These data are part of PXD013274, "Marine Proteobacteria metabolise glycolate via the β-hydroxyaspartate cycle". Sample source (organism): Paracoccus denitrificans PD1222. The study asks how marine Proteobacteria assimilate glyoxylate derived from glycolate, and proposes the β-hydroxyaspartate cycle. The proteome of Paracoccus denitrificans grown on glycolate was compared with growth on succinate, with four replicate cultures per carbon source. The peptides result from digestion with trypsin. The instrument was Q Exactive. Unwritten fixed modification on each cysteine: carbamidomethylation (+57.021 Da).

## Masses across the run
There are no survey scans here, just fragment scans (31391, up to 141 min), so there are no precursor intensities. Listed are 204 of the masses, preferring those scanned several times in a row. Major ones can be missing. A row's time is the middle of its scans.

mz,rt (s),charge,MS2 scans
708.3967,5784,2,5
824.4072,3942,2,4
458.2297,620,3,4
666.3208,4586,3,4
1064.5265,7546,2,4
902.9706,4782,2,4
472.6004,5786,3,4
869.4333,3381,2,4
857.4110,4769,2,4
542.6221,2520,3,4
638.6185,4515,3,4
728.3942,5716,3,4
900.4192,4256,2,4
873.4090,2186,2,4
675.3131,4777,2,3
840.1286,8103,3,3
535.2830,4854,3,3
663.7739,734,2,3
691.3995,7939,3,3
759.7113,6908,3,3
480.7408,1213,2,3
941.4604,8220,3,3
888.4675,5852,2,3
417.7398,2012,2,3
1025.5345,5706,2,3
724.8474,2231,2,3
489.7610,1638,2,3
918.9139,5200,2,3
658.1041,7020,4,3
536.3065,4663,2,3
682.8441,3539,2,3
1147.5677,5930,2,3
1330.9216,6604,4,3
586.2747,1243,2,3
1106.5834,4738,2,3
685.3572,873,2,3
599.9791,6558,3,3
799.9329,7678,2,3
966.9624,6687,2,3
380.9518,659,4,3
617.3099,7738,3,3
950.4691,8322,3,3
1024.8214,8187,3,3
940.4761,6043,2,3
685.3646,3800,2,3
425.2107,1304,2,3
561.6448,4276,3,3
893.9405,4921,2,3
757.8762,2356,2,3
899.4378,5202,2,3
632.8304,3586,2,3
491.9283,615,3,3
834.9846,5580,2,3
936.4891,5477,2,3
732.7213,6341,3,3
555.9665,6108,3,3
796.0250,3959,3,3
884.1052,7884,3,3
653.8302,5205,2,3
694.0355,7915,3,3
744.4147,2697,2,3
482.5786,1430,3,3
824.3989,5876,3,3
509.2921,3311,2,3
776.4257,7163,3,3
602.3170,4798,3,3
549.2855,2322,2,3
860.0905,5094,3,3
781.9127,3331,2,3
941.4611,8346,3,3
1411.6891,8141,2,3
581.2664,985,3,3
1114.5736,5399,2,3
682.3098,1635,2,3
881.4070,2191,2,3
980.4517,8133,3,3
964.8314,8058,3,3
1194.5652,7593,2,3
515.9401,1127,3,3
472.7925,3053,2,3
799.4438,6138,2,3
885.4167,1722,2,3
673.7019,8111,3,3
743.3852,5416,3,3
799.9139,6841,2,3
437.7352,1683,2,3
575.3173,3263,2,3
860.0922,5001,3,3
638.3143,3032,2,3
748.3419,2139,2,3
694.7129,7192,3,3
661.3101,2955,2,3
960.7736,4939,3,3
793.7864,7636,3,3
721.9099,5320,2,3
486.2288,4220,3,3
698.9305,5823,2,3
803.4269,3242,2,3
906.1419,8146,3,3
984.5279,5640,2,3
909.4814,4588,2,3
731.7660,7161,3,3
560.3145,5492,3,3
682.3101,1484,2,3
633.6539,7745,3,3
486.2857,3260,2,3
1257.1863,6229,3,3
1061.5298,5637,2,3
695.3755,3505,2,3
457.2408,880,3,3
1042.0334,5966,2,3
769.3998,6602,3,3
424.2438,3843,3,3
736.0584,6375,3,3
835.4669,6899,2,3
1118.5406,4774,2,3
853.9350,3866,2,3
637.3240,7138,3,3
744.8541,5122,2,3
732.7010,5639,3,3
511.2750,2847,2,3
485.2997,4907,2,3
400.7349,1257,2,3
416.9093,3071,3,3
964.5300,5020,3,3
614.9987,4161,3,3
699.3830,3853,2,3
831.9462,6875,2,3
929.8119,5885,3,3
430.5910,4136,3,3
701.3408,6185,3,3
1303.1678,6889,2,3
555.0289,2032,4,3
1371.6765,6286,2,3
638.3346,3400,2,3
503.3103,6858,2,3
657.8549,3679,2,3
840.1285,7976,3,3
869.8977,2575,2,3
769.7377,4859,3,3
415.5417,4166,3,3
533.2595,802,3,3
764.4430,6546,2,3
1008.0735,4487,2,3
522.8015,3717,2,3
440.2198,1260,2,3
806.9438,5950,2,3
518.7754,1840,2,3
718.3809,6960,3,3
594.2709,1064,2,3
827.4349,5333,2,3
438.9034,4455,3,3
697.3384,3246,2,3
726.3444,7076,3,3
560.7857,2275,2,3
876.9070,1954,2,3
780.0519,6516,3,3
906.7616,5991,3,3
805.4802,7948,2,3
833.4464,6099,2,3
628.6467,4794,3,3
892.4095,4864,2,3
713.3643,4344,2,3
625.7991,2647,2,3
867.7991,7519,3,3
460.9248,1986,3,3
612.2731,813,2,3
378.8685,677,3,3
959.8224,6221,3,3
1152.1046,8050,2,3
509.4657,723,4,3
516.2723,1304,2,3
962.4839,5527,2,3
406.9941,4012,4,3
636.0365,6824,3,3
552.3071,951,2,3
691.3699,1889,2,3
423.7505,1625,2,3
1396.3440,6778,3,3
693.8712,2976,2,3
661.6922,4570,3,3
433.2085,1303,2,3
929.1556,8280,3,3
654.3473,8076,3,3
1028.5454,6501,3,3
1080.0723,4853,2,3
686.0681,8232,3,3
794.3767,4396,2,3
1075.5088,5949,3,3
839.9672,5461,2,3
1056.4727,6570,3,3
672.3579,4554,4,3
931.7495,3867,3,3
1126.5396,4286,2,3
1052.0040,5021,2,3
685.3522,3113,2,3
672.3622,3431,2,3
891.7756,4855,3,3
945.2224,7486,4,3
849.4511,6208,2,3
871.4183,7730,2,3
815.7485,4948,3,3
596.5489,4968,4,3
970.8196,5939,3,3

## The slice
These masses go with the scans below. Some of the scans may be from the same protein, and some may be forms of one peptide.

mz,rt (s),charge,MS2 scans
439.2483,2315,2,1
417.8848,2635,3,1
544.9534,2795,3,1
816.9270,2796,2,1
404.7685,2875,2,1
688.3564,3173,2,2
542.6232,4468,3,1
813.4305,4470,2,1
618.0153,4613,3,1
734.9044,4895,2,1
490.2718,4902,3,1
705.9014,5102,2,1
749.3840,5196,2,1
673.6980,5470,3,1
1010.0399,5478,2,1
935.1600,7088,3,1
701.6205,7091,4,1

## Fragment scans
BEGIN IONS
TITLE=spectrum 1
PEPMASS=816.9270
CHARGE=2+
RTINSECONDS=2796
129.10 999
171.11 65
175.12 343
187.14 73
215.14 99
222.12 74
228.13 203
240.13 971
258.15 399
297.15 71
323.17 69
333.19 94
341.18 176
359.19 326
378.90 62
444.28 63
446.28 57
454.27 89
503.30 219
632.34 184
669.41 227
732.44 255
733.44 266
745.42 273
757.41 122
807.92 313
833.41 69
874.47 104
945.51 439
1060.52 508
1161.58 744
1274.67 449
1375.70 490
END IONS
Ion assignments:
| m/z | ion |
|---|---|
| 175.12 | y1+ |
| 333.19 | y3+ |
| 503.30 | y5+ |
| 632.34 | y6+ |
| 745.42 | y7+ |
| 874.47 | y8+ |
| 945.51 | y9+ |
| 1060.52 | y10+ |
| 1161.58 | y11+ |
| 1274.67 | y12+ |
| 1375.70 | y13+ |
| 258.15 | b2+ |
| 359.19 | b3+ |
| 240.13 | b2-H2O+ |
| 341.18 | b3-H2O+ |
| 454.27 | b4-H2O+ |
| 807.92 | precursor-H2O++ |
| 171.11 | internal AV |
| 187.14 | internal TL-CO |
| 215.14 | internal TL |
| 444.28 | internal KTLT |
Putative peptide: EKTLTDAEIEAVSAR, 99%

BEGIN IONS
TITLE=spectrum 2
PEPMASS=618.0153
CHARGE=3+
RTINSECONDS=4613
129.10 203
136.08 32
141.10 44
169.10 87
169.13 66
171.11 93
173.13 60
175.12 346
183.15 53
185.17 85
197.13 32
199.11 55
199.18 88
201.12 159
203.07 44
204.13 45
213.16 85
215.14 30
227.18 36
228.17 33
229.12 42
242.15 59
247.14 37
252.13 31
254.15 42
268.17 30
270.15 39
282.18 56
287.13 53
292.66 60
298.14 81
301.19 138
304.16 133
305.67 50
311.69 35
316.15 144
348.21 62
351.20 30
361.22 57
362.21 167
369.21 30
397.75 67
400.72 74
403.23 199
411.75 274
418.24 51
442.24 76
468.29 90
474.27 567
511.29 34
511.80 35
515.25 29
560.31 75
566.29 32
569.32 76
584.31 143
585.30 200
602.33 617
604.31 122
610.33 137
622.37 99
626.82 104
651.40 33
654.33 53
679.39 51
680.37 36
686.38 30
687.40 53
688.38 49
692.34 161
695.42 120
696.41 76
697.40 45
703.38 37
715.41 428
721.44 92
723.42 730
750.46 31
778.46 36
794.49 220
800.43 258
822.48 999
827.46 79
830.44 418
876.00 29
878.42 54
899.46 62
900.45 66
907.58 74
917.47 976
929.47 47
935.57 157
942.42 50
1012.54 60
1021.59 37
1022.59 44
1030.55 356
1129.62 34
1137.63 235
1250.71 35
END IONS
Ion assignments:
| m/z | ion |
|---|---|
| 175.12 | y1+ |
| 304.16 | y2+ |
| 403.23 | y3+ |
| 474.27 | y4+ |
| 602.33 | y5+ |
| 715.41 | y6+ |
| 830.44 | y7+ |
| 917.47 | y8+ |
| 1030.55 | y9+ |
| 1129.62 | y10+ |
| 827.46 | y15++ |
| 876.00 | y16++ |
| 199.11 | b2+ |
| 442.24 | b4+ |
| 610.33 | b6+ |
| 305.67 | b6++ |
| 723.42 | b7+ |
| 362.21 | b7++ |
| 822.48 | b8+ |
| 411.75 | b8++ |
| 935.57 | b9+ |
| 468.29 | b9++ |
| 511.80 | b10++ |
| 1137.63 | b11+ |
| 569.32 | b11++ |
| 1250.71 | b12+ |
| 287.13 | y2-NH3+ |
| 584.31 | y5-H2O+ |
| 585.30 | y5-NH3+ |
| 292.66 | y5-H2O++ |
| 697.40 | y6-H2O+ |
| 899.46 | y8-H2O+ |
| 900.45 | y8-NH3+ |
| 1012.54 | y9-H2O+ |
| 560.31 | b11-H2O++ |
| 171.11 | a2+ |
| 695.42 | a7+ |
| 794.49 | a8+ |
| 907.58 | a9+ |
| 141.10 | internal PA-CO |
| 169.10 | internal PA |
| 173.13 | internal LS-CO |
| 185.17 | internal LV-CO |
| 201.12 | internal LS |
| 203.07 | internal SD |
| 213.16 | internal LV |
| 229.12 | internal DL |
| 242.15 | internal LQ |
| 282.18 | internal PAL |
| 298.14 | internal LSD-H2O |
| 316.15 | internal LSD |
| 622.37 | internal PSRPAL |
Putative peptide: TPSRPALVLSDLQAVER, 99%

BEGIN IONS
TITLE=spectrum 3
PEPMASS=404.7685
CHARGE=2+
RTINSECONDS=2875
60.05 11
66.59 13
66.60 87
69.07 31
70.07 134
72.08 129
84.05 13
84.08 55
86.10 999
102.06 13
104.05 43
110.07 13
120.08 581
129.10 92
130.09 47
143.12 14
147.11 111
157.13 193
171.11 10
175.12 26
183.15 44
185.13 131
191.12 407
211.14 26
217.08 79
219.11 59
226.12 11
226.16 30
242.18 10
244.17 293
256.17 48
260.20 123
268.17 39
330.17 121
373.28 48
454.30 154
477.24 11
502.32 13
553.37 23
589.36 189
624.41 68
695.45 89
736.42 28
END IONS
Ion assignments:
| m/z | ion |
|---|---|
| 147.11 | y1+ |
| 244.17 | y2+ |
| 454.30 | y4+ |
| 553.37 | y5+ |
| 624.41 | y6+ |
| 695.45 | y7+ |
| 185.13 | b2+ |
| 256.17 | b3+ |
| 129.10 | y1-H2O+ |
| 130.09 | y1-NH3+ |
| 226.16 | y2-H2O+ |
| 157.13 | a2+ |
| 143.12 | internal AV-CO |
| 171.11 | internal AV |
| 183.15 | internal PL-CO |
| 211.14 | internal PL |
| 268.17 | internal AVP |
| 70.07 | P immonium |
| 72.08 | V immonium |
| 84.08 | K-NH3 immonium |
| 86.10 | L/I immonium |
Putative peptide: IAAVPLPK, 99%
Likely also present: AFSEILK, 2+, precursor 404.23. Ions: b2+ 219.11, y2+ 260.20, y3+ 373.28, y4+ 502.32, y5+ 589.36, y6+ 736.42

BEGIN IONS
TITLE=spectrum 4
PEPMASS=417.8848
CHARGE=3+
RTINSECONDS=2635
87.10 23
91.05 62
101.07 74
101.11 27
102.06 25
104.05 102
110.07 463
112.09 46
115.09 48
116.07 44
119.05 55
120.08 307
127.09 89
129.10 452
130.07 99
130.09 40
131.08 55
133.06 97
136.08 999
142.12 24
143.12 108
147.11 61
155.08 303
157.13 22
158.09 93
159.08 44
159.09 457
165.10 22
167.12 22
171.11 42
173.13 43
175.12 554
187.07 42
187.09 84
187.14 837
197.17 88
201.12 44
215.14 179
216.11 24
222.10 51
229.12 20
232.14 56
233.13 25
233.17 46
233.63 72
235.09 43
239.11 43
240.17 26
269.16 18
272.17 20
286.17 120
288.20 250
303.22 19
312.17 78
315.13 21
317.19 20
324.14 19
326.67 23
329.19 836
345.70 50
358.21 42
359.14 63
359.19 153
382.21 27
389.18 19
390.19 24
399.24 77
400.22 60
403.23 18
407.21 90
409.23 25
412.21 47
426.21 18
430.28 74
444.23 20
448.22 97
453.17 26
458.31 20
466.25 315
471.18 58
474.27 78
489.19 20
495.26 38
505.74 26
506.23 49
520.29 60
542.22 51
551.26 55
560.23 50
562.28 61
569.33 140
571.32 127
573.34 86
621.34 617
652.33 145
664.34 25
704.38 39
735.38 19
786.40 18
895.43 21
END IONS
Ion assignments:
| m/z | ion |
|---|---|
| 175.12 | y1+ |
| 232.14 | y2+ |
| 329.19 | y3+ |
| 165.10 | y3++ |
| 466.25 | y4+ |
| 233.63 | y4++ |
| 652.33 | y5+ |
| 326.67 | y5++ |
| 895.43 | y7+ |
| 448.22 | y7++ |
| 505.74 | y8++ |
| 562.28 | y9++ |
| 786.40 | b6+ |
| 158.09 | y1-NH3+ |
| 312.17 | y3-NH3+ |
| 101.11 | a1+ |
| 412.21 | precursor-NH3+++ |
| 359.14 | internal DGW |
| 110.07 | H immonium |
| 112.09 | R-NH3 immonium |
| 159.09 | W immonium |
Putative peptide: KLDGWWHPGR, 99%

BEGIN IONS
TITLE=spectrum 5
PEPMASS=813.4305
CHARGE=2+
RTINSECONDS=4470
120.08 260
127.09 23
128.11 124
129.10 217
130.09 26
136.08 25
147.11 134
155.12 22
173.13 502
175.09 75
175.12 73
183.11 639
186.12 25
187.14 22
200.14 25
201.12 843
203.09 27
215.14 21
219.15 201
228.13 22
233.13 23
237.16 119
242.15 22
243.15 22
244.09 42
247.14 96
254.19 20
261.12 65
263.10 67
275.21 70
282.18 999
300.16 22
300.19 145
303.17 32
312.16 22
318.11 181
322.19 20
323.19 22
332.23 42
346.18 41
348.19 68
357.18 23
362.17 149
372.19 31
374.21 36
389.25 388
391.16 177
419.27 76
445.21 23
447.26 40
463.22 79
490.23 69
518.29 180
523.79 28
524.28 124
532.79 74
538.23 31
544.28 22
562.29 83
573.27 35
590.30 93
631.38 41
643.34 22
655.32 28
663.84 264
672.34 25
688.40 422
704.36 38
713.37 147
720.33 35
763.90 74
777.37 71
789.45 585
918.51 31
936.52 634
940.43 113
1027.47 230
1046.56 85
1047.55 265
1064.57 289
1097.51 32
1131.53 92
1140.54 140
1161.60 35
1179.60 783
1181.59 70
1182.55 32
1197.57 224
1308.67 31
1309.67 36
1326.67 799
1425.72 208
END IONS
Ion assignments:
| m/z | ion |
|---|---|
| 147.11 | y1+ |
| 275.21 | y2+ |
| 332.23 | y3+ |
| 389.25 | y4+ |
| 518.29 | y5+ |
| 631.38 | y6+ |
| 688.40 | y7+ |
| 789.45 | y8+ |
| 936.52 | y9+ |
| 1064.57 | y10+ |
| 532.79 | y10++ |
| 1179.60 | y11+ |
| 590.30 | y11++ |
| 1326.67 | y12+ |
| 663.84 | y12++ |
| 1425.72 | y13+ |
| 713.37 | y13++ |
| 763.90 | y14++ |
| 201.12 | b2+ |
| 300.19 | b3+ |
| 447.26 | b4+ |
| 562.29 | b5+ |
| 129.10 | y1-H2O+ |
| 130.09 | y1-NH3+ |
| 918.51 | y9-H2O+ |
| 1046.56 | y10-H2O+ |
| 1047.55 | y10-NH3+ |
| 523.79 | y10-H2O++ |
| 524.28 | y10-NH3++ |
| 1161.60 | y11-H2O+ |
| 1308.67 | y12-H2O+ |
| 655.32 | y12-NH3++ |
| 183.11 | b2-H2O+ |
| 282.18 | b3-H2O+ |
| 544.28 | b5-H2O+ |
| 672.34 | b6-H2O+ |
| 173.13 | a2+ |
| 419.27 | a4+ |
| 186.12 | internal GK |
| 219.15 | internal VF-CO |
| 243.15 | internal GGK |
| 244.09 | internal DQ |
| 247.14 | internal VF |
| 263.10 | internal FD |
| 348.19 | internal TVF |
| 357.18 | internal GLEG |
| 362.17 | internal VFD |
| 372.19 | internal EGGK |
| 391.16 | internal FDQ |
| 463.22 | internal TVFD |
| 490.23 | internal VFDQ |
| 538.23 | internal FDQF |
| 120.08 | F immonium |
| 1309.67 | y12-H2O+ iso1 |
Putative peptide: VTVFDQFTGLEGGKK, 99%
Likely also present: AMDIGLSYCSAIGGGR, 2+, precursor 814.38. Ions: y1+ 175.12, b2+ 203.09, b3+ 318.11, y4+ 346.18, y8+ 777.37, y9+ 940.43, y10+ 1027.47, y11+ 1140.54, y12+ 1197.57

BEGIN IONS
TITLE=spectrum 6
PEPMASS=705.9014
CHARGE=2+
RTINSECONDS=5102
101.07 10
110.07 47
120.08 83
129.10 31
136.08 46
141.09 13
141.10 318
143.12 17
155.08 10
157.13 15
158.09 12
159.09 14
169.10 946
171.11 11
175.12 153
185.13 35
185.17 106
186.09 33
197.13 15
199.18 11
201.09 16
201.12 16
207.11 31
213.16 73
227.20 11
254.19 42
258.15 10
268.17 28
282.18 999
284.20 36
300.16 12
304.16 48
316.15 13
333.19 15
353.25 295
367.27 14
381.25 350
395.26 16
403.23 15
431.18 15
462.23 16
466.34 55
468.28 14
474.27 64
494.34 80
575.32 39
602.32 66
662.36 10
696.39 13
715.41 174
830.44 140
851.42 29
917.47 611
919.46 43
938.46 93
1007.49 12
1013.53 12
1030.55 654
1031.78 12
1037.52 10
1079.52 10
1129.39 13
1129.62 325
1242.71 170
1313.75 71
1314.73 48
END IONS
Compared with scan 2, the neutral mass is about 441.24 Da lighter. Shared peaks include that scan's y3+, y4+, y5+, y6+, y7+, y8+, y9+ and y10+. Shifted by that mass: scan 2's b6+ to 169.10 (b2+ here), b7+ to 282.18 (b3+ here), b8+ to 381.25 (b4+ here), b9+ to 494.34 (b5+ here), b11+ to 696.39 (b7+ here).
Ion assignments:
| m/z | ion |
|---|---|
| 175.12 | y1+ |
| 304.16 | y2+ |
| 403.23 | y3+ |
| 474.27 | y4+ |
| 602.32 | y5+ |
| 715.41 | y6+ |
| 830.44 | y7+ |
| 917.47 | y8+ |
| 1030.55 | y9+ |
| 1129.62 | y10+ |
| 1242.71 | y11+ |
| 1313.75 | y12+ |
| 169.10 | b2+ |
| 282.18 | b3+ |
| 381.25 | b4+ |
| 494.34 | b5+ |
| 696.39 | b7+ |
| 158.09 | y1-NH3+ |
| 1013.53 | y9-NH3+ |
| 141.10 | a2+ |
| 254.19 | a3+ |
| 353.25 | a4+ |
| 466.34 | a5+ |
| 143.12 | internal AV-CO |
| 157.13 | internal AL-CO |
| 171.11 | internal AV |
| 185.13 | internal AL |
| 185.17 | internal LV-CO |
| 201.12 | internal LS |
| 213.16 | internal LV |
| 284.20 | internal ALV |
| 300.16 | internal AVE |
| 316.15 | internal LSD |
| 101.07 | Q immonium |
Putative peptide: PALVLSDLQAVER, 99%

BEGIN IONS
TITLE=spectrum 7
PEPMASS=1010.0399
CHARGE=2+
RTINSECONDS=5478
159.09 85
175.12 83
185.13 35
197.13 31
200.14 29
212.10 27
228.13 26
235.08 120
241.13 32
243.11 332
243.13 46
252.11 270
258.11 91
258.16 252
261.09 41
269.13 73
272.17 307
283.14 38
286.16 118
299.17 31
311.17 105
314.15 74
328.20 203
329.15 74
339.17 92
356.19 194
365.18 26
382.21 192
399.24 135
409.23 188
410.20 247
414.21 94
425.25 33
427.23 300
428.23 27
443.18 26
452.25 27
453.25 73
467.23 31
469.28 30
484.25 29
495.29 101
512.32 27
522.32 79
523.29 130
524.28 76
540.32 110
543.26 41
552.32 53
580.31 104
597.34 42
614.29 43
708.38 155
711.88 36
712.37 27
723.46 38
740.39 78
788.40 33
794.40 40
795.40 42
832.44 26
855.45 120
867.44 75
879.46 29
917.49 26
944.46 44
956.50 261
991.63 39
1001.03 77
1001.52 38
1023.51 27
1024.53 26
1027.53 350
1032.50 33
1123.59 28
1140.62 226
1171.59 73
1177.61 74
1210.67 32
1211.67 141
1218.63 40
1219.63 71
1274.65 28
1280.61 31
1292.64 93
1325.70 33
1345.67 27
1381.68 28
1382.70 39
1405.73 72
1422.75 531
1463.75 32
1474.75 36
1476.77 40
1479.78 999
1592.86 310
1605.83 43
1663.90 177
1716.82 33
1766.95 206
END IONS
Ion assignments:
| m/z | ion |
|---|---|
| 175.12 | y1+ |
| 272.17 | y2+ |
| 409.23 | y3+ |
| 522.32 | y4+ |
| 708.38 | y6+ |
| 855.45 | y7+ |
| 956.50 | y8+ |
| 1027.53 | y9+ |
| 1140.62 | y10+ |
| 1325.70 | y12+ |
| 1422.75 | y13+ |
| 711.88 | y13++ |
| 1479.78 | y14+ |
| 740.39 | y14++ |
| 1592.86 | y15+ |
| 1663.90 | y16+ |
| 832.44 | y16++ |
| 243.11 | b3+ |
| 356.19 | b4+ |
| 427.23 | b5+ |
| 540.32 | b6+ |
| 597.34 | b7+ |
| 1123.59 | y10-NH3+ |
| 1405.73 | y13-NH3+ |
| 339.17 | b4-NH3+ |
| 410.20 | b5-NH3+ |
| 523.29 | b6-NH3+ |
| 580.31 | b7-NH3+ |
| 328.20 | a4+ |
| 399.24 | a5+ |
| 512.32 | a6+ |
| 185.13 | internal IA |
| 200.14 | internal NI-CO |
| 212.10 | internal PN |
| 228.13 | internal NI |
| 243.13 | internal EI |
| 269.13 | internal GPN |
| 283.14 | internal PNA |
| 299.17 | internal NIA |
| 382.21 | internal LGPN |
Putative peptide: AGNIALGPNALATFGEIHPR, 99%
Likely also present: WVQEALDTGKKLEEMEI, 2+, precursor 1010.00. Ions: b2+ 286.16, b3+ 414.21, b4+ 543.26, b5+ 614.29, y11+ 1292.64, y13+ 1476.77

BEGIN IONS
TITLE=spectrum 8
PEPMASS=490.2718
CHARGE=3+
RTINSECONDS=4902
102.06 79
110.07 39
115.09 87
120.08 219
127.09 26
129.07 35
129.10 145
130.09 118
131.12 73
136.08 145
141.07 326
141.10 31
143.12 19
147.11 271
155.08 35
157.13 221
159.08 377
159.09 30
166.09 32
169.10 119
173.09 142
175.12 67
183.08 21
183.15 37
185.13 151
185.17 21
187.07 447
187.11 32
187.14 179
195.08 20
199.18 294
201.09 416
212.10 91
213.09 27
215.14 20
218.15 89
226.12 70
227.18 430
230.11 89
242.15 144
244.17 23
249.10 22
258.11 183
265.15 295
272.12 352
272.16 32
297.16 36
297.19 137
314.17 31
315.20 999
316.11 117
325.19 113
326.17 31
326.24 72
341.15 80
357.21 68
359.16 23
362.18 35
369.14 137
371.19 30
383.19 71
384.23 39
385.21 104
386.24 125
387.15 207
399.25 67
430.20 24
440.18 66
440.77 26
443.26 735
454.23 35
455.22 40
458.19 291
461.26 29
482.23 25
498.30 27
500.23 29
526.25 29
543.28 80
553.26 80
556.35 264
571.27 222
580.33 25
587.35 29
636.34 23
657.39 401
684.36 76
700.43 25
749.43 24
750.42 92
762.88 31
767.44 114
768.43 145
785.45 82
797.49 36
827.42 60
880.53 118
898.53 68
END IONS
Ion assignments:
| m/z | ion |
|---|---|
| 147.11 | y1+ |
| 218.15 | y2+ |
| 315.20 | y3+ |
| 386.24 | y4+ |
| 443.26 | y5+ |
| 556.35 | y6+ |
| 657.39 | y7+ |
| 785.45 | y8+ |
| 898.53 | y9+ |
| 187.07 | b2+ |
| 258.11 | b3+ |
| 387.15 | b4+ |
| 458.19 | b5+ |
| 571.27 | b6+ |
| 684.36 | b7+ |
| 129.10 | y1-H2O+ |
| 130.09 | y1-NH3+ |
| 297.19 | y3-H2O+ |
| 767.44 | y8-H2O+ |
| 768.43 | y8-NH3+ |
| 384.23 | y8-H2O++ |
| 880.53 | y9-H2O+ |
| 440.77 | y9-H2O++ |
| 369.14 | b4-H2O+ |
| 440.18 | b5-H2O+ |
| 553.26 | b6-H2O+ |
| 159.08 | a2+ |
| 230.11 | a3+ |
| 359.16 | a4+ |
| 430.20 | a5+ |
| 543.28 | a6+ |
| 129.07 | internal GA |
| 141.10 | internal AP-CO |
| 157.13 | internal AI-CO |
| 169.10 | internal AP |
| 173.09 | internal AE-CO |
| 183.08 | internal AE-H2O |
| 185.13 | internal AI |
| 187.14 | internal TI-CO |
| 199.18 | internal IL-CO |
| 201.09 | internal AE |
| 215.14 | internal TI |
| 226.12 | internal GAP |
| 227.18 | internal IL |
| 242.15 | internal LQ |
| 272.12 | internal AEA |
| 314.17 | internal EAI |
| 316.11 | internal DAE |
| 385.21 | internal AEAI |
| 102.06 | E immonium |
Putative peptide: ADAEAILQTIGAPAK, 99%

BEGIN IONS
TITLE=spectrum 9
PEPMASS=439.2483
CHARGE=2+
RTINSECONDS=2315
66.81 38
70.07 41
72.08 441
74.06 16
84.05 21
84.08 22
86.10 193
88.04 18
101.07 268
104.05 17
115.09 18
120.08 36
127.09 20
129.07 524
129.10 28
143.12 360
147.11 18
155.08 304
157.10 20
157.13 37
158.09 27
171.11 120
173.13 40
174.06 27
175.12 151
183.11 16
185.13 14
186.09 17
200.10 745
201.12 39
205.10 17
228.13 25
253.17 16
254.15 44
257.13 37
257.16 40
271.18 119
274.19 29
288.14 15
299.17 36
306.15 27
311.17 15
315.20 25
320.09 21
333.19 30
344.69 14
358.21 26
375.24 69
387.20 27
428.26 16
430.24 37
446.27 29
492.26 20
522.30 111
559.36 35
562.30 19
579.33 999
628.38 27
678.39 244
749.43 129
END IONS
Ion assignments:
| m/z | ion |
|---|---|
| 175.12 | y1+ |
| 274.19 | y2+ |
| 375.24 | y3+ |
| 522.30 | y4+ |
| 579.33 | y5+ |
| 678.39 | y6+ |
| 749.43 | y7+ |
| 129.07 | b2+ |
| 200.10 | b3+ |
| 299.17 | b4+ |
| 158.09 | y1-NH3+ |
| 257.16 | y2-NH3+ |
| 358.21 | y3-NH3+ |
| 562.30 | y5-NH3+ |
| 101.07 | a2+ |
| 271.18 | a4+ |
| 430.24 | precursor-H2O++ |
| 129.10 | internal VG-CO |
| 143.12 | internal AV-CO |
| 157.10 | internal VG |
| 171.11 | internal AV |
| 173.13 | internal TV-CO |
| 183.11 | internal TV-H2O |
| 201.12 | internal TV |
| 205.10 | internal GF |
| 228.13 | internal AVG |
| 288.14 | internal GFT-H2O |
| 306.15 | internal GFT |
| 72.08 | V immonium |
| 74.06 | T immonium |
| 120.08 | F immonium |
Putative peptide: GAAVGFTVR, 99%

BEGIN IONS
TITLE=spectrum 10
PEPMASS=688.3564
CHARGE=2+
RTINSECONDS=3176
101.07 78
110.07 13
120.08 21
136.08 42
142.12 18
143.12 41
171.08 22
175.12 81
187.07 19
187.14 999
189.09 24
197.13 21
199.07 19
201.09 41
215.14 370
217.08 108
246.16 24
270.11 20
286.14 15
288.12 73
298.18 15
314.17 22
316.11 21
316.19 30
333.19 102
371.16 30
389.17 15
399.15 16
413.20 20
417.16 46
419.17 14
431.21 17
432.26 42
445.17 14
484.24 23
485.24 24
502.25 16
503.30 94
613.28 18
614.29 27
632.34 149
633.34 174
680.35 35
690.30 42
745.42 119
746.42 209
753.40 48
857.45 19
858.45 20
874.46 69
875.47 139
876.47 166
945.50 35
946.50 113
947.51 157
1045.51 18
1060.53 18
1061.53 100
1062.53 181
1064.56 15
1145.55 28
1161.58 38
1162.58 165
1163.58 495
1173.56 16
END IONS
Against scan 1, this peptide measures about 257.14 Da lighter. Shared peaks include scan 1's y3+, y5+, y6+, y7+, y8+, y9+, y10+ and y11+.
Ion assignments:
| m/z | ion |
|---|---|
| 175.12 | y1+ |
| 246.16 | y2+ |
| 333.19 | y3+ |
| 432.26 | y4+ |
| 503.30 | y5+ |
| 632.34 | y6+ |
| 745.42 | y7+ |
| 874.46 | y8+ |
| 945.50 | y9+ |
| 1060.53 | y10+ |
| 1161.58 | y11+ |
| 215.14 | b2+ |
| 316.19 | b3+ |
| 431.21 | b4+ |
| 502.25 | b5+ |
| 857.45 | y8-NH3+ |
| 197.13 | b2-H2O+ |
| 298.18 | b3-H2O+ |
| 413.20 | b4-H2O+ |
| 484.24 | b5-H2O+ |
| 613.28 | b6-H2O+ |
| 187.14 | a2+ |
| 187.07 | internal DA |
| 189.09 | internal TD-CO |
| 199.07 | internal TD-H2O |
| 201.09 | internal AE |
| 217.08 | internal TD |
| 270.11 | internal TDA-H2O |
| 288.12 | internal TDA |
| 314.17 | internal AEI |
| 316.11 | internal DAE |
| 417.16 | internal TDAE |
| 858.45 | y8-NH3+ iso1 |
Putative peptide: TLTDAEIEAVSAR, 99%

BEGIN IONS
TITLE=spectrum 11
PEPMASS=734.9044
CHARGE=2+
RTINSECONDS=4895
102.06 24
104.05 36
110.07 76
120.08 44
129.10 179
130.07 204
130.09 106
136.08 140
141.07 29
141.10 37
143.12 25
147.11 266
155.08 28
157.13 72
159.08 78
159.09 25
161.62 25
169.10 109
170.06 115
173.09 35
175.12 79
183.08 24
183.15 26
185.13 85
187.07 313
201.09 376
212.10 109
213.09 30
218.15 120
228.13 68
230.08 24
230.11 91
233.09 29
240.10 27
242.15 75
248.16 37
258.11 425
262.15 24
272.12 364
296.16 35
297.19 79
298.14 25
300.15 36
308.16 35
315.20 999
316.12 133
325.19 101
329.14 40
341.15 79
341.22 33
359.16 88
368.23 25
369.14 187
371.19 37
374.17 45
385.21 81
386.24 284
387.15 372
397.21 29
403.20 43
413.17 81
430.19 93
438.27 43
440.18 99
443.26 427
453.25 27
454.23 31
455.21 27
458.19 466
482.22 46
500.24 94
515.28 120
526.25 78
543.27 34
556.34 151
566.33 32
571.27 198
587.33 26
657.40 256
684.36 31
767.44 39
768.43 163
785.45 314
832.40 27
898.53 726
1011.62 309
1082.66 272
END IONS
The same neutral mass as scan 8, in a different charge state and at about the same time. Recurring here: that scan's y2+, y3+, y4+, y5+, y6+, y7+, y8+ and y9+.
Ion assignments:
| m/z | ion |
|---|---|
| 147.11 | y1+ |
| 218.15 | y2+ |
| 315.20 | y3+ |
| 386.24 | y4+ |
| 443.26 | y5+ |
| 556.34 | y6+ |
| 657.40 | y7+ |
| 785.45 | y8+ |
| 898.53 | y9+ |
| 1011.62 | y10+ |
| 1082.66 | y11+ |
| 187.07 | b2+ |
| 258.11 | b3+ |
| 387.15 | b4+ |
| 458.19 | b5+ |
| 571.27 | b6+ |
| 684.36 | b7+ |
| 129.10 | y1-H2O+ |
| 130.09 | y1-NH3+ |
| 297.19 | y3-H2O+ |
| 368.23 | y4-H2O+ |
| 767.44 | y8-H2O+ |
| 768.43 | y8-NH3+ |
| 240.10 | b3-H2O+ |
| 369.14 | b4-H2O+ |
| 440.18 | b5-H2O+ |
| 159.08 | a2+ |
| 230.11 | a3+ |
| 359.16 | a4+ |
| 430.19 | a5+ |
| 141.10 | internal AP-CO |
| 157.13 | internal AI-CO |
| 169.10 | internal AP |
| 173.09 | internal AE-CO |
| 183.08 | internal AE-H2O |
| 185.13 | internal AI |
| 201.09 | internal AE |
| 242.15 | internal LQ |
| 272.12 | internal AEA |
| 316.12 | internal DAE |
| 385.21 | internal AEAI |
| 102.06 | E immonium |
Putative peptide: ADAEAILQTIGAPAK, 99%

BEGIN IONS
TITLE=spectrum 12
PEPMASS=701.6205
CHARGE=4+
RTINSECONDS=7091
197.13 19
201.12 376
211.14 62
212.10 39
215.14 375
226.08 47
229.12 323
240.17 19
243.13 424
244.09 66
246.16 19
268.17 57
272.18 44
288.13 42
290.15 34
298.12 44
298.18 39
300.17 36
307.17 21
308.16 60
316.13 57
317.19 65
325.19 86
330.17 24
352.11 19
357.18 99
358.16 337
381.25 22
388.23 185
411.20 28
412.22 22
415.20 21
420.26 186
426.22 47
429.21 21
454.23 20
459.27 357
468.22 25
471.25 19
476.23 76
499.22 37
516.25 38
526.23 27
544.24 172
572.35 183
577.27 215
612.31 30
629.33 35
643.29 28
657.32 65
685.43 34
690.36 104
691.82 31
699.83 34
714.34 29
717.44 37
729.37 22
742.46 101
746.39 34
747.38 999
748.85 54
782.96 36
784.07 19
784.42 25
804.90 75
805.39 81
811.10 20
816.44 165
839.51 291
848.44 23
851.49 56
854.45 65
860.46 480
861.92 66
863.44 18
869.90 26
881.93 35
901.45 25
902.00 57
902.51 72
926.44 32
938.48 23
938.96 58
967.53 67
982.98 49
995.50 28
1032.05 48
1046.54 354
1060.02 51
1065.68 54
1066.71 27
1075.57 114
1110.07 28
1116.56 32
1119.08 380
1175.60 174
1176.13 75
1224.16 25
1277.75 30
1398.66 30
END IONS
Ion assignments:
| m/z | ion |
|---|---|
| 246.16 | y2+ |
| 317.19 | y3+ |
| 388.23 | y4+ |
| 459.27 | y5+ |
| 572.35 | y6+ |
| 685.43 | y7+ |
| 742.46 | y8+ |
| 839.51 | y9+ |
| 420.26 | y9++ |
| 1065.68 | y11+ |
| 1277.75 | y13+ |
| 717.44 | y14++ |
| 782.96 | y15++ |
| 851.49 | y16++ |
| 967.53 | y18++ |
| 1032.05 | y19++ |
| 1075.57 | y20++ |
| 1119.08 | y21++ |
| 746.39 | y21+++ |
| 1224.16 | y23++ |
| 816.44 | y23+++ |
| 854.45 | y24+++ |
| 243.13 | b2+ |
| 357.18 | b3+ |
| 454.23 | b4+ |
| 869.90 | b15++ |
| 926.44 | b16++ |
| 982.98 | b17++ |
| 1060.02 | b19++ |
| 1116.56 | b20++ |
| 300.17 | y3-NH3+ |
| 1110.07 | y21-H2O++ |
| 215.14 | a2+ |
| 268.17 | internal LPG |
| 298.18 | internal PIS |
| 325.19 | internal NPI |
| 381.25 | internal LLPG |
| 412.22 | internal NPIS |
Putative peptide: IENPISSEMTHMRPDLLPGLLAAAAR, 99%
Likely also present: DLEWLGLTWDR, 2+, precursor 702.35. Ions: b2+ 229.12, y2+ 290.15, b3+ 358.16, y3+ 476.23, b4+ 544.24, y4+ 577.27, b5+ 657.32, y5+ 690.36, b6+ 714.34, y6+ 747.38, y7+ 860.46, y8+ 1046.54

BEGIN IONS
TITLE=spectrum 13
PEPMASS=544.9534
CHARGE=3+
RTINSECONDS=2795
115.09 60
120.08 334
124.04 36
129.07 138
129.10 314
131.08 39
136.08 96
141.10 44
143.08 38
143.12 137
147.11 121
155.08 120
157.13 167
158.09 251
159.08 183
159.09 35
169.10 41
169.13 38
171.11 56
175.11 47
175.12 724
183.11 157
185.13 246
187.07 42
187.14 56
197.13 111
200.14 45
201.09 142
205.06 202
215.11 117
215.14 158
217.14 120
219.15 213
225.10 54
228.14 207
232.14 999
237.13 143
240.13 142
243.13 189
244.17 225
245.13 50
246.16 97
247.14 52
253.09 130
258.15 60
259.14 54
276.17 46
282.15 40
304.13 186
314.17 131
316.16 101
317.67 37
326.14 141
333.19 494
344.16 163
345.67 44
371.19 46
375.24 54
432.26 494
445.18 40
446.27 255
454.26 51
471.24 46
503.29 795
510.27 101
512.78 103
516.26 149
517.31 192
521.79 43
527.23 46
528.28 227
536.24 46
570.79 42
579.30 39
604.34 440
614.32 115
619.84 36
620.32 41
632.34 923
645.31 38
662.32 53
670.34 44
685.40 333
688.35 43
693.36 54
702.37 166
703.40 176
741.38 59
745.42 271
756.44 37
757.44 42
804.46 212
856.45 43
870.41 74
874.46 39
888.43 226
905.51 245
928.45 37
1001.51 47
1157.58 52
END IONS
The same neutral mass as scan 1, at another charge and at about the same time. The peaks in common include that scan's b2+, y1+, y3+, y5+, y6+, y7+ and y8+.
Ion assignments:
| m/z | ion |
|---|---|
| 175.12 | y1+ |
| 246.16 | y2+ |
| 333.19 | y3+ |
| 432.26 | y4+ |
| 503.29 | y5+ |
| 632.34 | y6+ |
| 745.42 | y7+ |
| 874.46 | y8+ |
| 258.15 | b2+ |
| 688.35 | b6+ |
| 888.43 | b8+ |
| 1001.51 | b9+ |
| 158.09 | y1-NH3+ |
| 316.16 | y3-NH3+ |
| 614.32 | y6-H2O+ |
| 856.45 | y8-H2O+ |
| 240.13 | b2-H2O+ |
| 454.26 | b4-H2O+ |
| 670.34 | b6-H2O+ |
| 741.38 | b7-H2O+ |
| 371.19 | b7-H2O++ |
| 314.17 | internal AEI |
Putative peptide: EKTLTDAEIEAVSAR, 99%
Likely also present: GAVFVDHTTVSAAVTR, 3+, precursor 544.29. Ions: b2+ 129.07, b3+ 228.14, y2+ 276.17, y3+ 375.24, y4+ 446.27, y5+ 517.31, y6+ 604.34, y8+ 804.46, y9+ 905.51, b9+ 928.45

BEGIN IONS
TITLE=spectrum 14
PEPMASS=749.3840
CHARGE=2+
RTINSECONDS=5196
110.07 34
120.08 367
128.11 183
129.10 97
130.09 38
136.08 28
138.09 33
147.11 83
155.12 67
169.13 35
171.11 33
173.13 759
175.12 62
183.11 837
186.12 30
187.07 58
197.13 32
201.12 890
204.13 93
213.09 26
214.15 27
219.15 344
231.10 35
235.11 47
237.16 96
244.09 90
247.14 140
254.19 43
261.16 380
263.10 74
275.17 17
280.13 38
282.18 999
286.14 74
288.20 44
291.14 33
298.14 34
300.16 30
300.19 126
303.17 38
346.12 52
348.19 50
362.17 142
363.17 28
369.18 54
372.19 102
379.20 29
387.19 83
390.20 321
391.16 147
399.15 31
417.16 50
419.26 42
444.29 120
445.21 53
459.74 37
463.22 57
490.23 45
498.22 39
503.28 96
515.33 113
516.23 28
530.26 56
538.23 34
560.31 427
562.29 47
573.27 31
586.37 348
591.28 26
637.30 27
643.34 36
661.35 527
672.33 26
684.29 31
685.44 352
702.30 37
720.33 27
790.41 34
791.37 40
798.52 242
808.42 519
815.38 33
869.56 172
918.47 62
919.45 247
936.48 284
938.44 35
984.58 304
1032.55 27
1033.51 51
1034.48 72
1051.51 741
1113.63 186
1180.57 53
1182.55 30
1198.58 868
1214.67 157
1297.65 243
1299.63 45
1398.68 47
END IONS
Compared with scan 5, this peptide measures about 128.09 Da lighter. The peaks in common include scan 5's b2+, b3+, b5+ and y1+. Shifted by that mass: that scan's y3+ to 204.13 (y2+ here), y4+ to 261.16 (y3+ here), y5+ to 390.20 (y4+ here), y6+ to 503.28 (y5+ here), y7+ to 560.31 (y6+ here).
Ion assignments:
| m/z | ion |
|---|---|
| 147.11 | y1+ |
| 204.13 | y2+ |
| 261.16 | y3+ |
| 390.20 | y4+ |
| 503.28 | y5+ |
| 560.31 | y6+ |
| 661.35 | y7+ |
| 808.42 | y8+ |
| 936.48 | y9+ |
| 1051.51 | y10+ |
| 1198.58 | y11+ |
| 1297.65 | y12+ |
| 1398.68 | y13+ |
| 201.12 | b2+ |
| 300.19 | b3+ |
| 562.29 | b5+ |
| 129.10 | y1-H2O+ |
| 130.09 | y1-NH3+ |
| 186.12 | y2-H2O+ |
| 372.19 | y4-H2O+ |
| 643.34 | y7-H2O+ |
| 790.41 | y8-H2O+ |
| 918.47 | y9-H2O+ |
| 919.45 | y9-NH3+ |
| 459.74 | y9-H2O++ |
| 1033.51 | y10-H2O+ |
| 1034.48 | y10-NH3+ |
| 1180.57 | y11-H2O+ |
| 591.28 | y11-NH3++ |
| 183.11 | b2-H2O+ |
| 282.18 | b3-H2O+ |
| 672.33 | b6-H2O+ |
| 173.13 | a2+ |
| 171.11 | internal GL |
| 187.07 | internal EG |
| 219.15 | internal VF-CO |
| 235.11 | internal FD-CO |
| 244.09 | internal DQ |
| 247.14 | internal VF |
| 263.10 | internal FD |
| 300.16 | internal GLE |
| 348.19 | internal TVF |
| 362.17 | internal VFD |
| 391.16 | internal FDQ |
| 463.22 | internal TVFD |
| 490.23 | internal VFDQ |
| 538.23 | internal FDQF |
| 120.08 | F immonium |
Putative peptide: VTVFDQFTGLEGGK, 99%

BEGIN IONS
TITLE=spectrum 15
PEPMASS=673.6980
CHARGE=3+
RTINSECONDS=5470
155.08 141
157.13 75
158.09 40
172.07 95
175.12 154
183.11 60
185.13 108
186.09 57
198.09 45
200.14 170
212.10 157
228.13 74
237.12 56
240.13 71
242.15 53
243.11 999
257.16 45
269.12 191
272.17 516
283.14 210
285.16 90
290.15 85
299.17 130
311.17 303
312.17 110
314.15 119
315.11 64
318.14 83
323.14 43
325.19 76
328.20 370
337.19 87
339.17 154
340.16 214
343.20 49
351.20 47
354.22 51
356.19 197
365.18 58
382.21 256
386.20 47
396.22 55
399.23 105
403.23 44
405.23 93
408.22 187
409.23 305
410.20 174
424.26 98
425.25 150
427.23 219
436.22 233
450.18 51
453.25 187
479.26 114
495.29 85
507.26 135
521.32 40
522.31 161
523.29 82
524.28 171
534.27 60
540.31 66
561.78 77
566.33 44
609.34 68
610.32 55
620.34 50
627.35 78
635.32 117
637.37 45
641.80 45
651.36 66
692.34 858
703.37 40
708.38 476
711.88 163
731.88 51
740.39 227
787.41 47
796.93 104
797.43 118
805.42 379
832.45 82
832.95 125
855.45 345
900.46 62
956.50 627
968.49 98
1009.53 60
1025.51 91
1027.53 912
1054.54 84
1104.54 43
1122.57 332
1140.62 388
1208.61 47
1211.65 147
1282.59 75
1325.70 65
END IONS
The same neutral mass as scan 7, in a different charge state and at about the same time. The peaks in common include scan 7's y7+, y8+, y9+, y10+, y12+, y13++, y14++ and y16++.
Ion assignments:
| m/z | ion |
|---|---|
| 175.12 | y1+ |
| 272.17 | y2+ |
| 409.23 | y3+ |
| 522.31 | y4+ |
| 651.36 | y5+ |
| 708.38 | y6+ |
| 855.45 | y7+ |
| 956.50 | y8+ |
| 1027.53 | y9+ |
| 1140.62 | y10+ |
| 1211.65 | y11+ |
| 1325.70 | y12+ |
| 711.88 | y13++ |
| 740.39 | y14++ |
| 796.93 | y15++ |
| 832.45 | y16++ |
| 243.11 | b3+ |
| 356.19 | b4+ |
| 427.23 | b5+ |
| 540.31 | b6+ |
| 158.09 | y1-NH3+ |
| 1009.53 | y9-H2O+ |
| 731.88 | y14-NH3++ |
| 339.17 | b4-NH3+ |
| 523.29 | b6-NH3+ |
| 328.20 | a4+ |
| 399.23 | a5+ |
| 155.08 | internal GP |
| 157.13 | internal IA-CO |
| 172.07 | internal GN |
| 185.13 | internal IA |
| 186.09 | internal NA |
| 200.14 | internal NI-CO |
| 212.10 | internal PN |
| 228.13 | internal NI |
| 269.12 | internal GPN |
| 283.14 | internal PNA |
| 285.16 | internal GNI |
| 299.17 | internal NIA |
| 340.16 | internal GPNA |
| 382.21 | internal LGPN |
| 396.22 | internal PNAL |
| 797.43 | y15++ iso1 |
| 832.95 | y16++ iso1 |
Putative peptide: AGNIALGPNALATFGEIHPR, 99%
Likely also present: AGITVNAICPGYIGTEMVR, 3+, precursor 674.68. Ions: b3+ 242.15, b4+ 343.20, y3+ 405.23, y4+ 534.27, b7+ 627.35, y5+ 635.32, y6+ 692.34, y7+ 805.42, b9+ 900.46, y8+ 968.49, y9+ 1025.51, b11+ 1054.54, y10+ 1122.57, y11+ 1282.59

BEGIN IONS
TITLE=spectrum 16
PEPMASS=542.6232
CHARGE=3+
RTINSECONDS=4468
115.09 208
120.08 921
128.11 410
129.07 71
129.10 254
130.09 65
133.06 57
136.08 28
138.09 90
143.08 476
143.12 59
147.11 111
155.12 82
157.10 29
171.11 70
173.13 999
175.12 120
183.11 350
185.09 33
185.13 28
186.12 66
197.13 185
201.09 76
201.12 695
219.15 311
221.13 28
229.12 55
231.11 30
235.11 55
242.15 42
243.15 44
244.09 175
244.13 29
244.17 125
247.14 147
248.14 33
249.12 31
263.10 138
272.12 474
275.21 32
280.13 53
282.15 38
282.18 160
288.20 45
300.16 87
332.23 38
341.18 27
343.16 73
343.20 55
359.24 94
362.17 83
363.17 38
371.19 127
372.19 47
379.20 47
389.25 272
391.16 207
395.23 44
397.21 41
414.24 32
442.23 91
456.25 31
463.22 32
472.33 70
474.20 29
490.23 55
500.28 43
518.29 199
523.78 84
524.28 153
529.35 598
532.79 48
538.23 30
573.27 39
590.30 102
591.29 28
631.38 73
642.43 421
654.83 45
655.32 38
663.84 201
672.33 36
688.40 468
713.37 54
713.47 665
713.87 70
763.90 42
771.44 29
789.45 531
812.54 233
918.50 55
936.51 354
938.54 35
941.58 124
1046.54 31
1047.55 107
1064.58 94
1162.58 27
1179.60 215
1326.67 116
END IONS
The same neutral mass as scan 5, in a different charge state and at about the same time. Shared peaks include that scan's y10+, y10++, y11+, y11++, y12+, y12++, y13++ and y14++.
Ion assignments:
| m/z | ion |
|---|---|
| 147.11 | y1+ |
| 275.21 | y2+ |
| 332.23 | y3+ |
| 389.25 | y4+ |
| 518.29 | y5+ |
| 631.38 | y6+ |
| 688.40 | y7+ |
| 789.45 | y8+ |
| 395.23 | y8++ |
| 936.51 | y9+ |
| 1064.58 | y10+ |
| 532.79 | y10++ |
| 1179.60 | y11+ |
| 590.30 | y11++ |
| 1326.67 | y12+ |
| 663.84 | y12++ |
| 713.37 | y13++ |
| 763.90 | y14++ |
| 201.12 | b2+ |
| 129.10 | y1-H2O+ |
| 130.09 | y1-NH3+ |
| 500.28 | y5-H2O+ |
| 771.44 | y8-H2O+ |
| 918.50 | y9-H2O+ |
| 1047.55 | y10-NH3+ |
| 523.78 | y10-H2O++ |
| 524.28 | y10-NH3++ |
| 1162.58 | y11-NH3+ |
| 654.83 | y12-H2O++ |
| 655.32 | y12-NH3++ |
| 183.11 | b2-H2O+ |
| 282.18 | b3-H2O+ |
| 672.33 | b6-H2O+ |
| 173.13 | a2+ |
| 143.12 | internal GL-CO |
| 171.11 | internal GL |
| 186.12 | internal GK |
| 219.15 | internal VF-CO |
| 221.13 | internal FT-CO |
| 231.11 | internal FT-H2O |
| 235.11 | internal FD-CO |
| 243.15 | internal GGK |
| 244.09 | internal DQ |
| 247.14 | internal VF |
| 249.12 | internal FT |
| 263.10 | internal FD |
| 282.15 | internal GLE-H2O |
| 300.16 | internal GLE |
| 362.17 | internal VFD |
| 372.19 | internal EGGK |
| 391.16 | internal FDQ |
| 463.22 | internal TVFD |
| 490.23 | internal VFDQ |
| 538.23 | internal FDQF |
| 120.08 | F immonium |
| 713.87 | y13++ iso1 |
Putative peptide: VTVFDQFTGLEGGKK, 99%
Likely also present: AAEVALGLALR, 2+, precursor 542.33. Ions: b2+ 143.08, y1+ 175.12, b3+ 272.12, y2+ 288.20, y3+ 359.24, b4+ 371.19, b5+ 442.23, y4+ 472.33, y5+ 529.35, y6+ 642.43, y7+ 713.47, y8+ 812.54, y9+ 941.58

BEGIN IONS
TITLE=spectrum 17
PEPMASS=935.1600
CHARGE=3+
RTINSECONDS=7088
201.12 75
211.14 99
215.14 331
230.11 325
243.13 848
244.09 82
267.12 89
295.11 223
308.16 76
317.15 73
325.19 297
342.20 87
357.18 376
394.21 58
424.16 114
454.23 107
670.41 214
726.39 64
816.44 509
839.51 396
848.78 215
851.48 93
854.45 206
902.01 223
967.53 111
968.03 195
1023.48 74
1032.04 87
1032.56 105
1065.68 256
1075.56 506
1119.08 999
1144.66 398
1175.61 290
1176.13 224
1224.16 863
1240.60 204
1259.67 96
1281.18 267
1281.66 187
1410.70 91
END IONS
Same neutral mass as scan 12, in a different charge state and at about the same time. The peaks in common include scan 12's y11+, y16++, y18++, y19++, y20++, y21++, y23++ and y24+++.
Ion assignments:
| m/z | ion |
|---|---|
| 839.51 | y9+ |
| 1065.68 | y11+ |
| 851.48 | y16++ |
| 902.01 | y17++ |
| 967.53 | y18++ |
| 1032.04 | y19++ |
| 1075.56 | y20++ |
| 1119.08 | y21++ |
| 1175.61 | y22++ |
| 1224.16 | y23++ |
| 1281.18 | y24++ |
| 854.45 | y24+++ |
| 243.13 | b2+ |
| 357.18 | b3+ |
| 454.23 | b4+ |
| 215.14 | a2+ |
| 201.12 | internal IS |
| 211.14 | internal PI |
| 244.09 | internal EN |
| 325.19 | internal NPI |
| 342.20 | internal DLL |
| 968.03 | y18++ iso1 |
Putative peptide: IENPISSEMTHMRPDLLPGLLAAAAR, 90%

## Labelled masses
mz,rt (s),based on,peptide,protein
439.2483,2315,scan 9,GAAVGFTVR,pheT
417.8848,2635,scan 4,KLDGWWHPGR,pheT
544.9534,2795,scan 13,EKTLTDAEIEAVSAR,pheT
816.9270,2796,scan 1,EKTLTDAEIEAVSAR,pheT
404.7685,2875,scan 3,IAAVPLPK,pheT
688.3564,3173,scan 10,TLTDAEIEAVSAR,pheT
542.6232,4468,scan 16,VTVFDQFTGLEGGKK,pheT
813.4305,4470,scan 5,VTVFDQFTGLEGGKK,pheT
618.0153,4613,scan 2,TPSRPALVLSDLQAVER,pheT
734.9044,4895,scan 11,ADAEAILQTIGAPAK,pheT
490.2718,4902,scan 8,ADAEAILQTIGAPAK,pheT
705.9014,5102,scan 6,PALVLSDLQAVER,pheT
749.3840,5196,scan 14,VTVFDQFTGLEGGK,pheT
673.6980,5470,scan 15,AGNIALGPNALATFGEIHPR,pheT
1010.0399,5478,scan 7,AGNIALGPNALATFGEIHPR,pheT
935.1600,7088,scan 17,IENPISSEMTHMRPDLLPGLLAAAAR,pheT
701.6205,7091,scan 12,IENPISSEMTHMRPDLLPGLLAAAAR,pheT

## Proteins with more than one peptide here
- Scans 1, 2, 3, 4, 5, 6, 7, 8, 9, 10, 11, 12, 13, 14, 15, 16 and 17: 12 peptides of Phenylalanine--tRNA ligase beta subunit (pheT, A1B4B0). These scans cover residues 535-560, 617-631, 637-666, 675-691, 694-710, 740-754 and 766-780 of its 795 residues.